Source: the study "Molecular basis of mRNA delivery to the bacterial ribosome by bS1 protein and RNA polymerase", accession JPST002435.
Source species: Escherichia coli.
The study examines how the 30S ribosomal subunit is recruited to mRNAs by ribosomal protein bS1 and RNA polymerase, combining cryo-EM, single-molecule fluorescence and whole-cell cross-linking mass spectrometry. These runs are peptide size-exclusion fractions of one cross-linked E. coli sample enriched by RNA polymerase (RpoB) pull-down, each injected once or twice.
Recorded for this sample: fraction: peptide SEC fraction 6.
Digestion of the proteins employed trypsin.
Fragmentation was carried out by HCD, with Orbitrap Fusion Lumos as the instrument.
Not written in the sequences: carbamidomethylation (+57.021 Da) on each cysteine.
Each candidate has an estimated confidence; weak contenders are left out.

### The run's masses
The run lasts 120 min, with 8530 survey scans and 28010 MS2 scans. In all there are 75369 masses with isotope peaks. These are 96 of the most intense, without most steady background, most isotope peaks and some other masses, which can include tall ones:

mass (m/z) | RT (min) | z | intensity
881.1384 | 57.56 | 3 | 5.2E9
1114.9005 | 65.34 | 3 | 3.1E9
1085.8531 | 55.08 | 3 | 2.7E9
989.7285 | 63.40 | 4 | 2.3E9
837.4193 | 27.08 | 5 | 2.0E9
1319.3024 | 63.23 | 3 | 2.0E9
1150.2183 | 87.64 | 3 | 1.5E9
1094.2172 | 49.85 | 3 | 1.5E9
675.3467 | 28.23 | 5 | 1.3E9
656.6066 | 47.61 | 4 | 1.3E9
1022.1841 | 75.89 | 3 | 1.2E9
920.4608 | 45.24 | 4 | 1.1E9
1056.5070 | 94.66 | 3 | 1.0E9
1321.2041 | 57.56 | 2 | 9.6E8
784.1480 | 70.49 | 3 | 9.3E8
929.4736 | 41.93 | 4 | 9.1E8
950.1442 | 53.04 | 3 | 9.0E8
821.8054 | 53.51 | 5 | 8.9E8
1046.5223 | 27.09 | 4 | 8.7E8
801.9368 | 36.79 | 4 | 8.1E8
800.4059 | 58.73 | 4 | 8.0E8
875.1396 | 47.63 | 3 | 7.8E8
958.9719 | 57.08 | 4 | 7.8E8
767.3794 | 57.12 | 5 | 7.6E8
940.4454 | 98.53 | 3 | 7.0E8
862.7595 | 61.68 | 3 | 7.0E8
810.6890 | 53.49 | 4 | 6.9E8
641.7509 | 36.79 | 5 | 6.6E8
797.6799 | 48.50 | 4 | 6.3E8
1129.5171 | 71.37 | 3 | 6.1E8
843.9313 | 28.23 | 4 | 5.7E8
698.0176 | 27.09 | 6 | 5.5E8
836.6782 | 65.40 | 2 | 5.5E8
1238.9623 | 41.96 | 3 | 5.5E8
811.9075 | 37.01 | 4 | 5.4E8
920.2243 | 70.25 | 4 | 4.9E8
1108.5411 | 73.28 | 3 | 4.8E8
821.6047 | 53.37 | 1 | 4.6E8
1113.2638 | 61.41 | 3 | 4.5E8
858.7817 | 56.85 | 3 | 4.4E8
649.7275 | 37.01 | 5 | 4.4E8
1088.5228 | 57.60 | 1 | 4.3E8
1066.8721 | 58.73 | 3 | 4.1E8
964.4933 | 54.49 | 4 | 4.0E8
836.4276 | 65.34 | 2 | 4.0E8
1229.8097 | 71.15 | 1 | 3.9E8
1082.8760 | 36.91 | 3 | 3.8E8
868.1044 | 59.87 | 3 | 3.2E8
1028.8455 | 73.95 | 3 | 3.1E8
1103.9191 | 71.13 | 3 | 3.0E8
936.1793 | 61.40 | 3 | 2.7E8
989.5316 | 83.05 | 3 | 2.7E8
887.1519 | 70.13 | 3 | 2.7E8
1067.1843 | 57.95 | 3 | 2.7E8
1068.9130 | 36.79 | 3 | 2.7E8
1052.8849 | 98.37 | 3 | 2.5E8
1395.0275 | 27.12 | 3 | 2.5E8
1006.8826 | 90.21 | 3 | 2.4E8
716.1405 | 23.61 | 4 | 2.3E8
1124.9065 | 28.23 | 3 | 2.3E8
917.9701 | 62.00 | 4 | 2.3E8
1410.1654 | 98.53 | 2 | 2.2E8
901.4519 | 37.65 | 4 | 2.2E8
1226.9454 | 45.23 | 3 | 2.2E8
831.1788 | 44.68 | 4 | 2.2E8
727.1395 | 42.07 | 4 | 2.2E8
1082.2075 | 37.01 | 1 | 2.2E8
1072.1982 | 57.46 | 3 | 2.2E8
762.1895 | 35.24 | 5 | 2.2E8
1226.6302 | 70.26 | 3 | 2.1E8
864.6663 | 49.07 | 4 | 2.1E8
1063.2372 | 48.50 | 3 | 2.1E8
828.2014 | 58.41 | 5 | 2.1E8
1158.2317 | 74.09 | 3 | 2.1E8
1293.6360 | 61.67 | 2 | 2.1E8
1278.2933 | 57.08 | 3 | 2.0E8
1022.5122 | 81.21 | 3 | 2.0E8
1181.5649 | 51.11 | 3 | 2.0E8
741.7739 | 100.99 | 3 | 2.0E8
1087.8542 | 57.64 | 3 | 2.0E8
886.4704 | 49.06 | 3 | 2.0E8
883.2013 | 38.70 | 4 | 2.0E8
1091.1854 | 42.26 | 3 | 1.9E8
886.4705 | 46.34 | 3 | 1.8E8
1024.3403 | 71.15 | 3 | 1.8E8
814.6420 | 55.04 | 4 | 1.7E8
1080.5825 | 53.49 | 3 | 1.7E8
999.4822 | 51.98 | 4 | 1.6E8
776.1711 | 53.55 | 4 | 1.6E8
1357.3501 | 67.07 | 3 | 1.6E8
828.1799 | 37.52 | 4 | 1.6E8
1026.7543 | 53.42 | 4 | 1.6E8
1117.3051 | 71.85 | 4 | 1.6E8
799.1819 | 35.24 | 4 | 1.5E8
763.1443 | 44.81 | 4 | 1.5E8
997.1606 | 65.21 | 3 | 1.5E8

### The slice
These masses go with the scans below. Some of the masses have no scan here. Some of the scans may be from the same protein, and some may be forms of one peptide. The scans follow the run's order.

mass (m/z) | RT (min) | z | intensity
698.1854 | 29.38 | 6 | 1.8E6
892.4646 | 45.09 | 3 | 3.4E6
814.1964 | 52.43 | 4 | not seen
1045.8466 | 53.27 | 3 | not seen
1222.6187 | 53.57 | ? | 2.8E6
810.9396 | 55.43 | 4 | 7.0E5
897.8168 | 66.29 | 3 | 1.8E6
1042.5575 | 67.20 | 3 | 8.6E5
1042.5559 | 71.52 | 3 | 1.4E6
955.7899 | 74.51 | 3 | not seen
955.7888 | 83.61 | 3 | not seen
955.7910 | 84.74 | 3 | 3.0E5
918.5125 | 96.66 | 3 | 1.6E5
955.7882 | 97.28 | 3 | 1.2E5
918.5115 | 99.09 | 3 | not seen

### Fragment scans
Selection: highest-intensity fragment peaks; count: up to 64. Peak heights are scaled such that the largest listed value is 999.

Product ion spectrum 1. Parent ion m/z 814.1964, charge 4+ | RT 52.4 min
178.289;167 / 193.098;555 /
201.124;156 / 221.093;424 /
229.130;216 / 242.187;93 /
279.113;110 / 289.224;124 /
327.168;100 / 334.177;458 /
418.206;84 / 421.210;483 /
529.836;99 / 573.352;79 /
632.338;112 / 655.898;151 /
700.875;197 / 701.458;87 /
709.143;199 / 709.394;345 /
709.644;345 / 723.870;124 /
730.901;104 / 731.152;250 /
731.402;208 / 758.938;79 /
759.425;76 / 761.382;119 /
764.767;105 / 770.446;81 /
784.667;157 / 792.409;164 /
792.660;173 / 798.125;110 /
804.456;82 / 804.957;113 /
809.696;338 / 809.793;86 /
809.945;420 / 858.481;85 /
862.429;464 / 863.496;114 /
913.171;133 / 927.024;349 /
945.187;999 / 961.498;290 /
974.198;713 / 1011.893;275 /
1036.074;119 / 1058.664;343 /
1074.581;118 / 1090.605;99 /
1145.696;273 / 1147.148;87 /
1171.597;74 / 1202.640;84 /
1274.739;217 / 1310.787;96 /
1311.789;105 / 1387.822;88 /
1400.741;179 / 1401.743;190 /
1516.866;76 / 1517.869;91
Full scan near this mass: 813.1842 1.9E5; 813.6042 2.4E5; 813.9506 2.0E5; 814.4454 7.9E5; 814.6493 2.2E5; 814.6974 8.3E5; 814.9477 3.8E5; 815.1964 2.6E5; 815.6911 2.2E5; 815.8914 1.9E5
Matched peaks: y(2) at 289.224, y(6) at 701.458, y(9) at 1058.664, y(9)++ at 529.836, y(10) at 1145.696, y(10)++ at 573.352, y(11) at 1274.739, y(12) at 1387.822, y(13) at 1516.866, y(13)++ at 758.938, y(19)++ at 1036.074, y(23)+++ at 858.481, y(25)+++ at 945.187, y(26)+++ at 974.198, y(26)++++ at 730.901, y(27)+++ at 1011.893, b(2) at 221.093, b(3) at 334.177, b(4) at 421.210, y(16)-H2O++ at 863.496, a(2) at 193.098, prec-H2O++++ at 809.696, internal LS at 201.124, y(26)++++ 13C at 731.152, y(26)++++ 13C2 at 731.402, prec-H2O++++ 13C at 809.945, y(13) 13C at 1517.869
Ranking:
  GYLSPYFINKPETGAVELESPFILLADK(+14.02)K - 0.35

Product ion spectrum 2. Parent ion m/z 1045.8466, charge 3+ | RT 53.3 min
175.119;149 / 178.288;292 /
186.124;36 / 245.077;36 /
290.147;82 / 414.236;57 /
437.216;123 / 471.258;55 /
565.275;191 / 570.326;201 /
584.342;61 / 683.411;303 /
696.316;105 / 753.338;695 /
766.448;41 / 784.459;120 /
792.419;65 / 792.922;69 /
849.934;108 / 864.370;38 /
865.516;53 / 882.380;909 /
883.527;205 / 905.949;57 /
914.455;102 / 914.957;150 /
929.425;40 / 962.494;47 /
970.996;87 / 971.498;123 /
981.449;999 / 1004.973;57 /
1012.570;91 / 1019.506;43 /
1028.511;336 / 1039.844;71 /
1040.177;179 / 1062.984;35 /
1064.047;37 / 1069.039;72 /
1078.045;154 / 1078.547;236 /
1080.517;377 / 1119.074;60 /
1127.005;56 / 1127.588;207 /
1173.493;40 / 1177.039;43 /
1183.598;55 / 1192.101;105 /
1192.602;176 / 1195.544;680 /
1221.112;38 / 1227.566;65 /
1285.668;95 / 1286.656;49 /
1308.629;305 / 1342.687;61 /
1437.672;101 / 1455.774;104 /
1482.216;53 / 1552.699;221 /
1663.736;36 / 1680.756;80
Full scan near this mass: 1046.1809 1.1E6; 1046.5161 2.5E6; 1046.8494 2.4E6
Matched peaks: y(1) at 175.119, y(2) at 290.147, y(3) at 437.216, y(4) at 565.275, y(5) at 696.316, y(6) at 753.338, y(7) at 882.380, y(8) at 981.449, y(9) at 1080.517, y(10) at 1195.544, y(11) at 1308.629, y(12) at 1437.672, y(13) at 1552.699, y(14) at 1680.756, y(18)++ at 1004.973, y(20)++ at 1127.005, b(4) at 414.236, b(5) at 471.258, b(6) at 570.326, b(7) at 683.411, b(8) at 784.459, b(9) at 883.527, b(10) at 1012.570, b(11) at 1127.588, b(13) at 1285.668, b(14) at 1342.687, b(15) at 1455.774, b(16)++ at 792.419, b(17)++ at 849.934, b(18)++ at 914.455, b(19)++ at 970.996, b(20)++ at 1028.511, b(21)++ at 1078.045, b(23)++ at 1192.101, y(7)-H2O at 864.370, y(14)-NH3 at 1663.736, b(8)-H2O at 766.448, b(9)-H2O at 865.516, b(18)-NH3++ at 905.949, b(20)-H2O++ at 1019.506, b(21)-H2O++ at 1069.039, b(22)-NH3++ at 1119.074, b(23)-NH3++ at 1183.598, prec-H2O+++ at 1039.844, prec-NH3+++ at 1040.177, internal GK at 186.124, internal ED at 245.077, b(16)++ 13C at 792.922, b(18)++ 13C at 914.957, b(19)++ 13C at 971.498, b(21)++ 13C at 1078.547, b(23)++ 13C at 1192.602
Ranking:
  VGKEGVITVEDGTGLQDELDVVEGMQFDR - 0.99

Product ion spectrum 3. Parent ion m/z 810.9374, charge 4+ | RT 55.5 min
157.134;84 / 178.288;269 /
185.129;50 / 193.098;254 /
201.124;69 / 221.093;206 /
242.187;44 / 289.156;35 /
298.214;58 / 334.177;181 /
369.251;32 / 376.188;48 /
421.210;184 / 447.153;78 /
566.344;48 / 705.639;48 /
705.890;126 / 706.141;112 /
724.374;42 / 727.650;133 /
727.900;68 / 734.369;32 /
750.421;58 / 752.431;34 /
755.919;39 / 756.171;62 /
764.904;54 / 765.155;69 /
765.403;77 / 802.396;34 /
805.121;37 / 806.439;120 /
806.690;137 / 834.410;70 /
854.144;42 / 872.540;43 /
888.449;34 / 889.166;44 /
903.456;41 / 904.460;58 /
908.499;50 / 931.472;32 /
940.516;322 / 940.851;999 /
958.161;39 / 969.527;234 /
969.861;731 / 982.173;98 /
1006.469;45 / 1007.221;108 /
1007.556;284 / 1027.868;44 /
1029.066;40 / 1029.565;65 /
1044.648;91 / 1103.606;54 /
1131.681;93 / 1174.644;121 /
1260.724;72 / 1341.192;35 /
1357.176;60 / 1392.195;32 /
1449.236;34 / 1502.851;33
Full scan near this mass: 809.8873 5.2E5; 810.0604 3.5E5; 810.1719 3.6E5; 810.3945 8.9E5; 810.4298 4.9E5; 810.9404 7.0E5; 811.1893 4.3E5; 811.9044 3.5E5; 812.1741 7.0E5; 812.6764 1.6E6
Matched peaks: y(9) at 1044.648, y(10) at 1131.681, y(10)++ at 566.344, y(11) at 1260.724, y(13) at 1502.851, y(19)++ at 1029.066, y(25)+++ at 940.516, y(26)+++ at 969.527, y(27)+++ at 1007.221, b(2) at 221.093, b(3) at 334.177, b(4) at 421.210, a(2) at 193.098, prec-NH3++++ at 806.439, internal LLA at 298.214, prec-NH3++++ 13C at 806.690, y(25)+++ 13C at 940.851, y(26)+++ 13C at 969.861, y(27)+++ 13C at 1007.556, y(19)++ 13C at 1029.565
Ranking:
  GYLSPYFINKPETGAVELESPFILLADKK as its M+1 isotope - 0.45
  GYLSPYFIN(+0.98)KPETGAVELESPFILLADKK - 0.35

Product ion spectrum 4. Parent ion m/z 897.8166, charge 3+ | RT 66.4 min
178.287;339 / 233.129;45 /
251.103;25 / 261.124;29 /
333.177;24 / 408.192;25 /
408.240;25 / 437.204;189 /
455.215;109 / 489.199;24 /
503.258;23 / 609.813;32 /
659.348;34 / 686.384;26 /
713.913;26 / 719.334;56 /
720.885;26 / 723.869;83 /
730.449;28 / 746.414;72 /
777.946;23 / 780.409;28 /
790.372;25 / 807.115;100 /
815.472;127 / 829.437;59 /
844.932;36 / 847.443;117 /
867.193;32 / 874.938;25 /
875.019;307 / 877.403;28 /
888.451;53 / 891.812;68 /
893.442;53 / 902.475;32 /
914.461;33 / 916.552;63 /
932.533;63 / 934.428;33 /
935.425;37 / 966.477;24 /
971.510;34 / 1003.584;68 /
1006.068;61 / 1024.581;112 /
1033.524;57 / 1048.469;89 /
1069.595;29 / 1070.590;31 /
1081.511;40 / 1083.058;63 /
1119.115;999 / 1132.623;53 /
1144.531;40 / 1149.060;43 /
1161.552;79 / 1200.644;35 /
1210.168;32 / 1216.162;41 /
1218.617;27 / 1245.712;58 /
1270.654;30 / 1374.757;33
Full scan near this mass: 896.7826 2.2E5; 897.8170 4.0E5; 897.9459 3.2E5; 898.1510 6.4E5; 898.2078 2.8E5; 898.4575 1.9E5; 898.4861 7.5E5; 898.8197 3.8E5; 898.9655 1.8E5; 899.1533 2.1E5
Matched peaks: y(3) at 333.177, y(8) at 916.552, y(9) at 1003.584, y(10) at 1132.623, y(11) at 1245.712, y(12) at 1374.757, y(22)++ at 1216.162, b(2) at 261.124, b(3) at 408.192, b(11) at 1218.617, b(11)++ at 609.813, b(12)++ at 659.348, b(13)++ at 723.869, b(14)++ at 780.409, b(15)++ at 844.932, b(16)++ at 888.451, a(2) at 233.129, prec-H2O+++ at 891.812
Ranking:
  PYFINKPETGAVELESPFILLADK - 0.90

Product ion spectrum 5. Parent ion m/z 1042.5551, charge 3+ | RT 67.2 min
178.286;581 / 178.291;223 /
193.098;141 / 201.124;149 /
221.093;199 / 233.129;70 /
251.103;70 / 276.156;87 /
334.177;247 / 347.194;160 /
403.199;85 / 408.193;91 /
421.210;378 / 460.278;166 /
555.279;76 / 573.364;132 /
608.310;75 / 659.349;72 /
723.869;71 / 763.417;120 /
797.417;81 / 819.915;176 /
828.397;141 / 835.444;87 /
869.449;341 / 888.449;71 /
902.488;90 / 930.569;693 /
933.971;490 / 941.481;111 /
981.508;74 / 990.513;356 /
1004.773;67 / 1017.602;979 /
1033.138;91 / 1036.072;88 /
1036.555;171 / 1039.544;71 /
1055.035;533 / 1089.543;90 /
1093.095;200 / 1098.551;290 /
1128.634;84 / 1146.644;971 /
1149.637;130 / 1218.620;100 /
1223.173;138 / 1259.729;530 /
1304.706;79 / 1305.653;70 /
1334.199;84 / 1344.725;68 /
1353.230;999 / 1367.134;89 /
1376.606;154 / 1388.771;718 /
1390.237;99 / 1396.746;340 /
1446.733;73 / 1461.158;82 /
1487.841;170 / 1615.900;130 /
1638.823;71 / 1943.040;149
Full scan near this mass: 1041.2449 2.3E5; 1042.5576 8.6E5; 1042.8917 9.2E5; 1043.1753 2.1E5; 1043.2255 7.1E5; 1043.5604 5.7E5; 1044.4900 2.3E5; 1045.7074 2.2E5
Matched peaks: no assignments
Ranking: not identified

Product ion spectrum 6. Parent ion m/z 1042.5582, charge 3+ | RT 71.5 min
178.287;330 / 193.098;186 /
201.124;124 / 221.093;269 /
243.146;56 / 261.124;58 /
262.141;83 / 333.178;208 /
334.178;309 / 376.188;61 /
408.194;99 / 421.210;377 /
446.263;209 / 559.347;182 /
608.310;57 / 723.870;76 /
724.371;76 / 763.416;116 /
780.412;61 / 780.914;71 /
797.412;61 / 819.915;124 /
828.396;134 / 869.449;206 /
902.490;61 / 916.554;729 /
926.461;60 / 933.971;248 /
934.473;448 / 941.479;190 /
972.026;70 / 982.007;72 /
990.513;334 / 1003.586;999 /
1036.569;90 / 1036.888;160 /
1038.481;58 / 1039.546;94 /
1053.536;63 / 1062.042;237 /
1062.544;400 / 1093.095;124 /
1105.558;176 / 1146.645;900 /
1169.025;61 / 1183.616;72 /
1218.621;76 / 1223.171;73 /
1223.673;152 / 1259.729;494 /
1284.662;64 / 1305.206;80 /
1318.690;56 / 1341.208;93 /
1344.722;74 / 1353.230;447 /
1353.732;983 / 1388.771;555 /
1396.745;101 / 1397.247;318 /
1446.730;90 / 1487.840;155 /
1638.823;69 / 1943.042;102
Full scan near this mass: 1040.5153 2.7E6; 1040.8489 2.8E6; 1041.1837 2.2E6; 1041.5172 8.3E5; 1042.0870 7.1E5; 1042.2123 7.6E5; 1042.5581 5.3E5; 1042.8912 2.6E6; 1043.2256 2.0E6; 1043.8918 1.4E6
Compared with scan 4, the neutral mass is about 434.22 Da heavier. Shared peaks include scan 4's y(3), y(8) and y(9). Shifted by that mass, divided by the ion's charge: that scan's b(15)++ to 1062.042 (b(19)++ here), b(16)++ to 1105.558 (b(20)++ here).
Matched peaks: y(2) at 262.141, y(3) at 333.178, y(4) at 446.263, y(5) at 559.347, y(8) at 916.554, y(9) at 1003.586, y(10) at 1146.645, y(11) at 1259.729, y(12) at 1388.771, y(13) at 1487.840, y(18) at 1943.042, y(18)++ at 972.026, y(20)++ at 1093.095, y(22)++ at 1223.171, y(24)++ at 1353.230, y(25)++ at 1396.745, b(2) at 221.093, b(3) at 334.178, b(4) at 421.210, b(7) at 828.396, b(8) at 941.479, b(10) at 1183.616, b(15) at 1638.823, b(15)++ at 819.915, b(16)++ at 869.449, b(17)++ at 933.971, b(18)++ at 990.513, b(19)++ at 1062.042, b(20)++ at 1105.558, b(25)++ at 1397.247, y(24)-NH3++ at 1344.722, b(18)-NH3++ at 982.007, b(19)-NH3++ at 1053.536, b(22)-H2O++ at 1218.621, a(2) at 193.098, prec-NH3+++ at 1036.888, internal LS at 201.124, internal NK at 243.146, internal PY at 261.124, internal PYF at 408.194, internal PYFINK at 763.416, b(17)++ 13C at 934.473, b(19)++ 13C at 1062.544, y(22)++ 13C at 1223.673, y(24)++ 13C at 1353.732
Ranking:
  GYLSPYFINKPETGAVELE(+14.02)SPFILLADK - 0.90

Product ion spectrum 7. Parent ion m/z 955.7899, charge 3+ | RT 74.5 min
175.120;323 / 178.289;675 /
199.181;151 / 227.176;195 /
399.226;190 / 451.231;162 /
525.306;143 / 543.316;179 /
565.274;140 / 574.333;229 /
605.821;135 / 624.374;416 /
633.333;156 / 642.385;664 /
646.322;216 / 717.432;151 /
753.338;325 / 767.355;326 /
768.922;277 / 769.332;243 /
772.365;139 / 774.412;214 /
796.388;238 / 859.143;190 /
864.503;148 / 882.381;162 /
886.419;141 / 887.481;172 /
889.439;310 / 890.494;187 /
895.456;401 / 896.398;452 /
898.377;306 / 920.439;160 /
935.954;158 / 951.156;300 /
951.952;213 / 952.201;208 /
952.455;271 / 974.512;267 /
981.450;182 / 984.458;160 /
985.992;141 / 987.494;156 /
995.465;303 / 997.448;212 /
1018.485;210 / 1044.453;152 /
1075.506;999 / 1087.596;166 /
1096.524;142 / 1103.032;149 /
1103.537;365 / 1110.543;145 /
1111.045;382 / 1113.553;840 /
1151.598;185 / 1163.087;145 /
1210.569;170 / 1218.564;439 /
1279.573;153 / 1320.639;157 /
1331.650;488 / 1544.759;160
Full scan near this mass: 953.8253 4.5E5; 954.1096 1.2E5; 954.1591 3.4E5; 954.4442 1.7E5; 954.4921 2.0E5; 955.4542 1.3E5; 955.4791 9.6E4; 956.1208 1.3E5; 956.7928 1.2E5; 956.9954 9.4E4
Matched peaks: no assignments
Ranking: no peptide assigned

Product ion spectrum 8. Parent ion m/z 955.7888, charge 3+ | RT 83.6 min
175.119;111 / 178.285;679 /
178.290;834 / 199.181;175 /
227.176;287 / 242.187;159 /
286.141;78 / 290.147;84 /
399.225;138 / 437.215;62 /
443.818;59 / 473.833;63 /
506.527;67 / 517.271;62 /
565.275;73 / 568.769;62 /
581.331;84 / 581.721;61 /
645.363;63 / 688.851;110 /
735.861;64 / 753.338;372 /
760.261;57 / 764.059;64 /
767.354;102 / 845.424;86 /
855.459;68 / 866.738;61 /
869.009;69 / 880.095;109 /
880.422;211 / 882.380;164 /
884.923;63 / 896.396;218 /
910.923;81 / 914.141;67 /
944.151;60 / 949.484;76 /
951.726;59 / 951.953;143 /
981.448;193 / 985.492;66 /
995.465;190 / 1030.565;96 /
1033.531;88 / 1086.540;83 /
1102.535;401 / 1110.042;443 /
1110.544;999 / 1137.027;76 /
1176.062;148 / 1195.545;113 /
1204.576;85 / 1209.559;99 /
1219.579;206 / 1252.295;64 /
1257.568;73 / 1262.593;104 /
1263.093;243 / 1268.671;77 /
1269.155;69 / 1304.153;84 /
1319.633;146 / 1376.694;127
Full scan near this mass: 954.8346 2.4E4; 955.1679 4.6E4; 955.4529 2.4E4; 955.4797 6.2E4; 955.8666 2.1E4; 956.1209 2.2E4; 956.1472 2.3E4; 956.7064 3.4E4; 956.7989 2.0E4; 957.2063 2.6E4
Matched peaks: y(1) at 175.119, y(2) at 290.147, y(3) at 437.215, y(4) at 565.275, y(6) at 753.338, y(7) at 896.396, y(8) at 995.465, y(10) at 1209.559, b(3) at 286.141, b(4) at 399.225, b(6)-H2O at 581.331
Ranking:
  EGVITVEDGTGLQDELDVVE(+14.02)GMQFDR - 0.10
  EGVITVE(+14.02)DGTGLQDELDVVEGMQFDR - 0.10
  EGVITVEDGTGLQDE(+14.02)LDVVEGMQFDR - 0.10

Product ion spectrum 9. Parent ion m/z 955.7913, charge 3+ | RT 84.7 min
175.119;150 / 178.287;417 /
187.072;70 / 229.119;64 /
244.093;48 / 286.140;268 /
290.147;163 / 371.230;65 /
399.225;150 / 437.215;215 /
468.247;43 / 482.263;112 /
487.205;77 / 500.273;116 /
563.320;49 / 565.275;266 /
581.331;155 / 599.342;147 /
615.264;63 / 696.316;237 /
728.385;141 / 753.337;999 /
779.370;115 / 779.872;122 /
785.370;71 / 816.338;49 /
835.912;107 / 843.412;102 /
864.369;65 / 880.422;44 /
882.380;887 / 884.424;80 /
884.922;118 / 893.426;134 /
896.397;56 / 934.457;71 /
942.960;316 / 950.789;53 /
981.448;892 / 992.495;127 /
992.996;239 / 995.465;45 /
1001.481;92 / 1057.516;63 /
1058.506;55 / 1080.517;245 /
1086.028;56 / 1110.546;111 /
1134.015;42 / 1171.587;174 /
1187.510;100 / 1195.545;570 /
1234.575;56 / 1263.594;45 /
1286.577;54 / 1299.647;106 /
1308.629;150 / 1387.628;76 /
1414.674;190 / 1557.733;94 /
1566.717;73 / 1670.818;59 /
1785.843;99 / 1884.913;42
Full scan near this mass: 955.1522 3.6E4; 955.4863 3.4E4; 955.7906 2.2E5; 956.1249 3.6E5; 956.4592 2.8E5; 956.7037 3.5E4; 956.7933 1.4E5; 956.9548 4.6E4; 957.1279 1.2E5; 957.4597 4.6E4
Against scan 2, the neutral mass is about 270.17 Da lighter. The peaks in common include scan 2's y(4), y(5), y(6), y(7), y(8), y(9), y(10) and y(11).
Matched peaks: y(1) at 175.119, y(2) at 290.147, y(3) at 437.215, y(4) at 565.275, y(5) at 696.316, y(6) at 753.337, y(7) at 882.380, y(8) at 981.448, y(9) at 1080.517, y(10) at 1195.545, y(11) at 1308.629, y(13) at 1566.717, y(20)++ at 1134.015, b(2) at 187.072, b(3) at 286.140, b(4) at 399.225, b(5) at 500.273, b(6) at 599.342, b(7) at 728.385, b(8) at 843.412, b(10) at 1001.481, b(11) at 1058.506, b(12) at 1171.587, b(13) at 1299.647, b(14) at 1414.674, b(15) at 1557.733, b(16) at 1670.818, b(17) at 1785.843, b(18) at 1884.913, y(7)-H2O at 864.369, b(5)-H2O at 482.263, b(6)-H2O at 581.331, a(4) at 371.230, internal VE at 229.119, internal QD at 244.093, internal DE(+14.02)LD at 487.205
Ranking:
  EGVITVEDGTGLQDE(+14.02)LDVVEGMQFDR - 0.70
  GEVITVEDGTGLQDE(+14.02)LDVVEGMQFDR - 0.10
  EGVITVEDGTGLQD(+14.02)ELDVVEGMQFDR - 0.10

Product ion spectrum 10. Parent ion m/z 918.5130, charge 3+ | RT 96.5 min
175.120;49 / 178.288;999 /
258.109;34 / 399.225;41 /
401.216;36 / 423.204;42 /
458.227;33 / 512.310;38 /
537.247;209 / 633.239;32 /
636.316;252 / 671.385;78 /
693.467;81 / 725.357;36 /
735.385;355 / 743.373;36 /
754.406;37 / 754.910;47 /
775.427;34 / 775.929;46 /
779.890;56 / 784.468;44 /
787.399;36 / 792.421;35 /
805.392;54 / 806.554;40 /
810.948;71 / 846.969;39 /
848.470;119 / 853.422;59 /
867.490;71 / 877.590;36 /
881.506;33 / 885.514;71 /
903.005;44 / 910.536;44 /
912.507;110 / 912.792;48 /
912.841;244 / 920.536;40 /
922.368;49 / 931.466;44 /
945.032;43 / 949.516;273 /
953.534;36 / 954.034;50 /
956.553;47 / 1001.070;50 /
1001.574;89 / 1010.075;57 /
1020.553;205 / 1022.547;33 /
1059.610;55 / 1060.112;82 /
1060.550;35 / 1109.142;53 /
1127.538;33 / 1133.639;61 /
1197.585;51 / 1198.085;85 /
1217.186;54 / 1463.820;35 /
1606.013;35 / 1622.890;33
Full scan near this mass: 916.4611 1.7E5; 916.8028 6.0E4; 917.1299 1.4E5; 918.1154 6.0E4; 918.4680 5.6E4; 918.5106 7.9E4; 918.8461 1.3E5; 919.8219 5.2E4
Matched peaks: y(1) at 175.120, y(3) at 423.204, y(4) at 537.247, y(5) at 636.316, y(6) at 735.385, y(7) at 848.470, y(8) at 949.516, y(9) at 1020.553, y(10) at 1133.639, b(7) at 693.467, b(8) at 806.554, b(9) at 877.590, b(15)++ at 775.427, b(16)++ at 810.948, b(17)++ at 867.490, b(18)++ at 903.005, b(19)++ at 953.534, b(20)++ at 1010.075, b(21)++ at 1059.610, b(22)++ at 1109.142, y(6)-CH4SO at 671.385, y(7)-CH4SO at 784.468, y(8)-CH4SO at 885.514, y(9)-CH4SO at 956.553, b(20)-H2O++ at 1001.070, prec-H2O+++ at 912.507, prec-NH3+++ at 912.841, internal GEA at 258.109, b(15)++ 13C at 775.929, b(19)++ 13C at 954.034, b(20)-H2O++ 13C at 1001.574, b(21)++ 13C at 1060.112
Ranking:
  AGKPLLIIAE(+14.02)DVEGEALATLVVNTM(+15.99)R - 0.25
  AGKPLLIIAEDVE(+14.02)GEALATLVVNTM(+15.99)R - 0.25
  AGKPLLIIAEDVEGE(+14.02)ALATLVVNTM(+15.99)R - 0.25
  AGKPLLIIAED(+14.02)VEGEALATLVVNTM(+15.99)R - 0.10

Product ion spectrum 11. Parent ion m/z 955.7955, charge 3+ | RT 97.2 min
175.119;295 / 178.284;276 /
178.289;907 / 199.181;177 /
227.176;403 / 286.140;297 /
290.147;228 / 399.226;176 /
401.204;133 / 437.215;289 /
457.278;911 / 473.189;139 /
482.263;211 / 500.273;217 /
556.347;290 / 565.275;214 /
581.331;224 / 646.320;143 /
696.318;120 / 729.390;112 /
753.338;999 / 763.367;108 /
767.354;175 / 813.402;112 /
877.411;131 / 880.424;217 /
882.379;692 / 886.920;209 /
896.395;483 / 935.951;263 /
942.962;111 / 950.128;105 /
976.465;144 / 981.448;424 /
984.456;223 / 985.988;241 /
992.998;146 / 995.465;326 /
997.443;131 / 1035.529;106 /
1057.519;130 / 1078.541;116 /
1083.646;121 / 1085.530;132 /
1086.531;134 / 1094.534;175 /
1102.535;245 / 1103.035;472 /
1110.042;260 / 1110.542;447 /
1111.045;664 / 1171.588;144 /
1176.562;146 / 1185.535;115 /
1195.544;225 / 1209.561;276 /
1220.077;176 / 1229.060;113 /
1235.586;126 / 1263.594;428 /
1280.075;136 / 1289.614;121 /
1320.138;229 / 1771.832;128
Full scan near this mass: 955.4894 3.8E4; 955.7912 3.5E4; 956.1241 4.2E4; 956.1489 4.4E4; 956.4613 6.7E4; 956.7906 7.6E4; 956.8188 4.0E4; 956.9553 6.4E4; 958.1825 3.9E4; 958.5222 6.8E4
Against scan 2, the neutral mass is about 270.15 Da lighter. Recurring here: that scan's y(1), y(2), y(3), y(4), y(5) and y(6).
Matched peaks: y(1) at 175.119, y(2) at 290.147, y(3) at 437.215, y(4) at 565.275, y(5) at 696.318, y(6) at 753.338, y(7) at 896.395, y(8) at 995.465, y(9) at 1094.534, y(10) at 1209.561, b(3) at 286.140, b(4) at 399.226, b(5) at 500.273, b(12) at 1171.588, b(17) at 1771.832, b(5)-H2O at 482.263, b(6)-H2O at 581.331, internal DELD at 473.189
Ranking:
  EGVITVEDGTGLQDELDVVE(+14.02)GMQFDR - 0.60
  EGVITVEDGTGLQDE(+14.02)LDVVEGMQFDR - 0.10

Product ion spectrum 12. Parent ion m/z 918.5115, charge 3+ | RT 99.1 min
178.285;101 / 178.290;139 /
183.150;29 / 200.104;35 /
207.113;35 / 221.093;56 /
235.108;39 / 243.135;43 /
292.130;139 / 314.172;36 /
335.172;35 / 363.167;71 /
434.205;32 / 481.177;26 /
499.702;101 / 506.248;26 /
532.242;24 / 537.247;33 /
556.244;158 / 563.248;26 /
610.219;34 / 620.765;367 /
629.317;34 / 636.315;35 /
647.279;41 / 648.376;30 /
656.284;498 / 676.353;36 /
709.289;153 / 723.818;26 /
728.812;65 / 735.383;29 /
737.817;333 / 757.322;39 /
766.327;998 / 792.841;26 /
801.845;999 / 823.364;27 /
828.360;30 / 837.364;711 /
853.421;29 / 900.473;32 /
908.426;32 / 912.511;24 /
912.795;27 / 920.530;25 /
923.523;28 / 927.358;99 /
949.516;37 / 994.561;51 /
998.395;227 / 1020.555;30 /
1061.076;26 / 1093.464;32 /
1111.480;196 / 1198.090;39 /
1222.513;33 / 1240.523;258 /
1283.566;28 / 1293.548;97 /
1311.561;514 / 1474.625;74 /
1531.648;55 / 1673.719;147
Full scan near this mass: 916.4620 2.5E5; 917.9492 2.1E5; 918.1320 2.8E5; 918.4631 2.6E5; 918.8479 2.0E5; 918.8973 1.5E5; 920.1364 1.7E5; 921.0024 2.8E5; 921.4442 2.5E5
Matched peaks: y(4) at 537.247, y(5) at 636.315, y(6) at 735.383, y(8) at 949.516, y(9) at 1020.555, prec-H2O+++ at 912.511
Ranking:
  AGKPLLIIAE(+14.02)DVEGEALATLVVNTM(+15.99)R - 0.10
  AGKPLLIIAEDVE(+14.02)GEALATLVVNTM(+15.99)R - 0.10
  AGKPLLIIAEDVEGE(+14.02)ALATLVVNTM(+15.99)R - 0.10

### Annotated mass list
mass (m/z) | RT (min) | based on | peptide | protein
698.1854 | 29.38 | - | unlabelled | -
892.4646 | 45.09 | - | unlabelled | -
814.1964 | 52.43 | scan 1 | GYLSPYFINKPETGAVELESPFILLADK(+14.02)K (only a guess) | groEL, if the peptide is right
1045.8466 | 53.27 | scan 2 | VGKEGVITVEDGTGLQDELDVVEGMQFDR | groEL
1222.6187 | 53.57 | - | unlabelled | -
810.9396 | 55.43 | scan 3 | GYLSPYFINKPETGAVELESPFILLADKK as its M+1 isotope (uncertain) | groEL
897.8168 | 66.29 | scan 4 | PYFINKPETGAVELESPFILLADK | groEL
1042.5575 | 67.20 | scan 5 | unlabelled | -
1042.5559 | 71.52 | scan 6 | GYLSPYFINKPETGAVELE(+14.02)SPFILLADK | groEL
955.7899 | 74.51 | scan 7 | unlabelled | -
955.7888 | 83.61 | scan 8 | EGVITVEDGTGLQDELDVVE(+14.02)GMQFDR (only a guess) | groEL, if the peptide is right
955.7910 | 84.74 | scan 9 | EGVITVEDGTGLQDE(+14.02)LDVVEGMQFDR (uncertain) | groEL, if the peptide is right
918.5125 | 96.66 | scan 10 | AGKPLLIIAE(+14.02)DVEGEALATLVVNTM(+15.99)R (site uncertain) | groEL
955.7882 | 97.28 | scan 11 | EGVITVEDGTGLQDELDVVE(+14.02)GMQFDR (uncertain) | groEL, if the peptide is right
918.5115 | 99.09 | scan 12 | AGKPLLIIAE(+14.02)DVEGEALATLVVNTM(+15.99)R (only a guess) | groEL, if the peptide is right

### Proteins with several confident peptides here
- Scans 2, 3, 4, 6 and 10: 5 peptides of Chaperonin GroEL (groEL, P0A6F7). These scans cover residues 169-226 and 243-268 of its 548 residues. Scans 1, 8, 9, 11 and 12 may belong here too.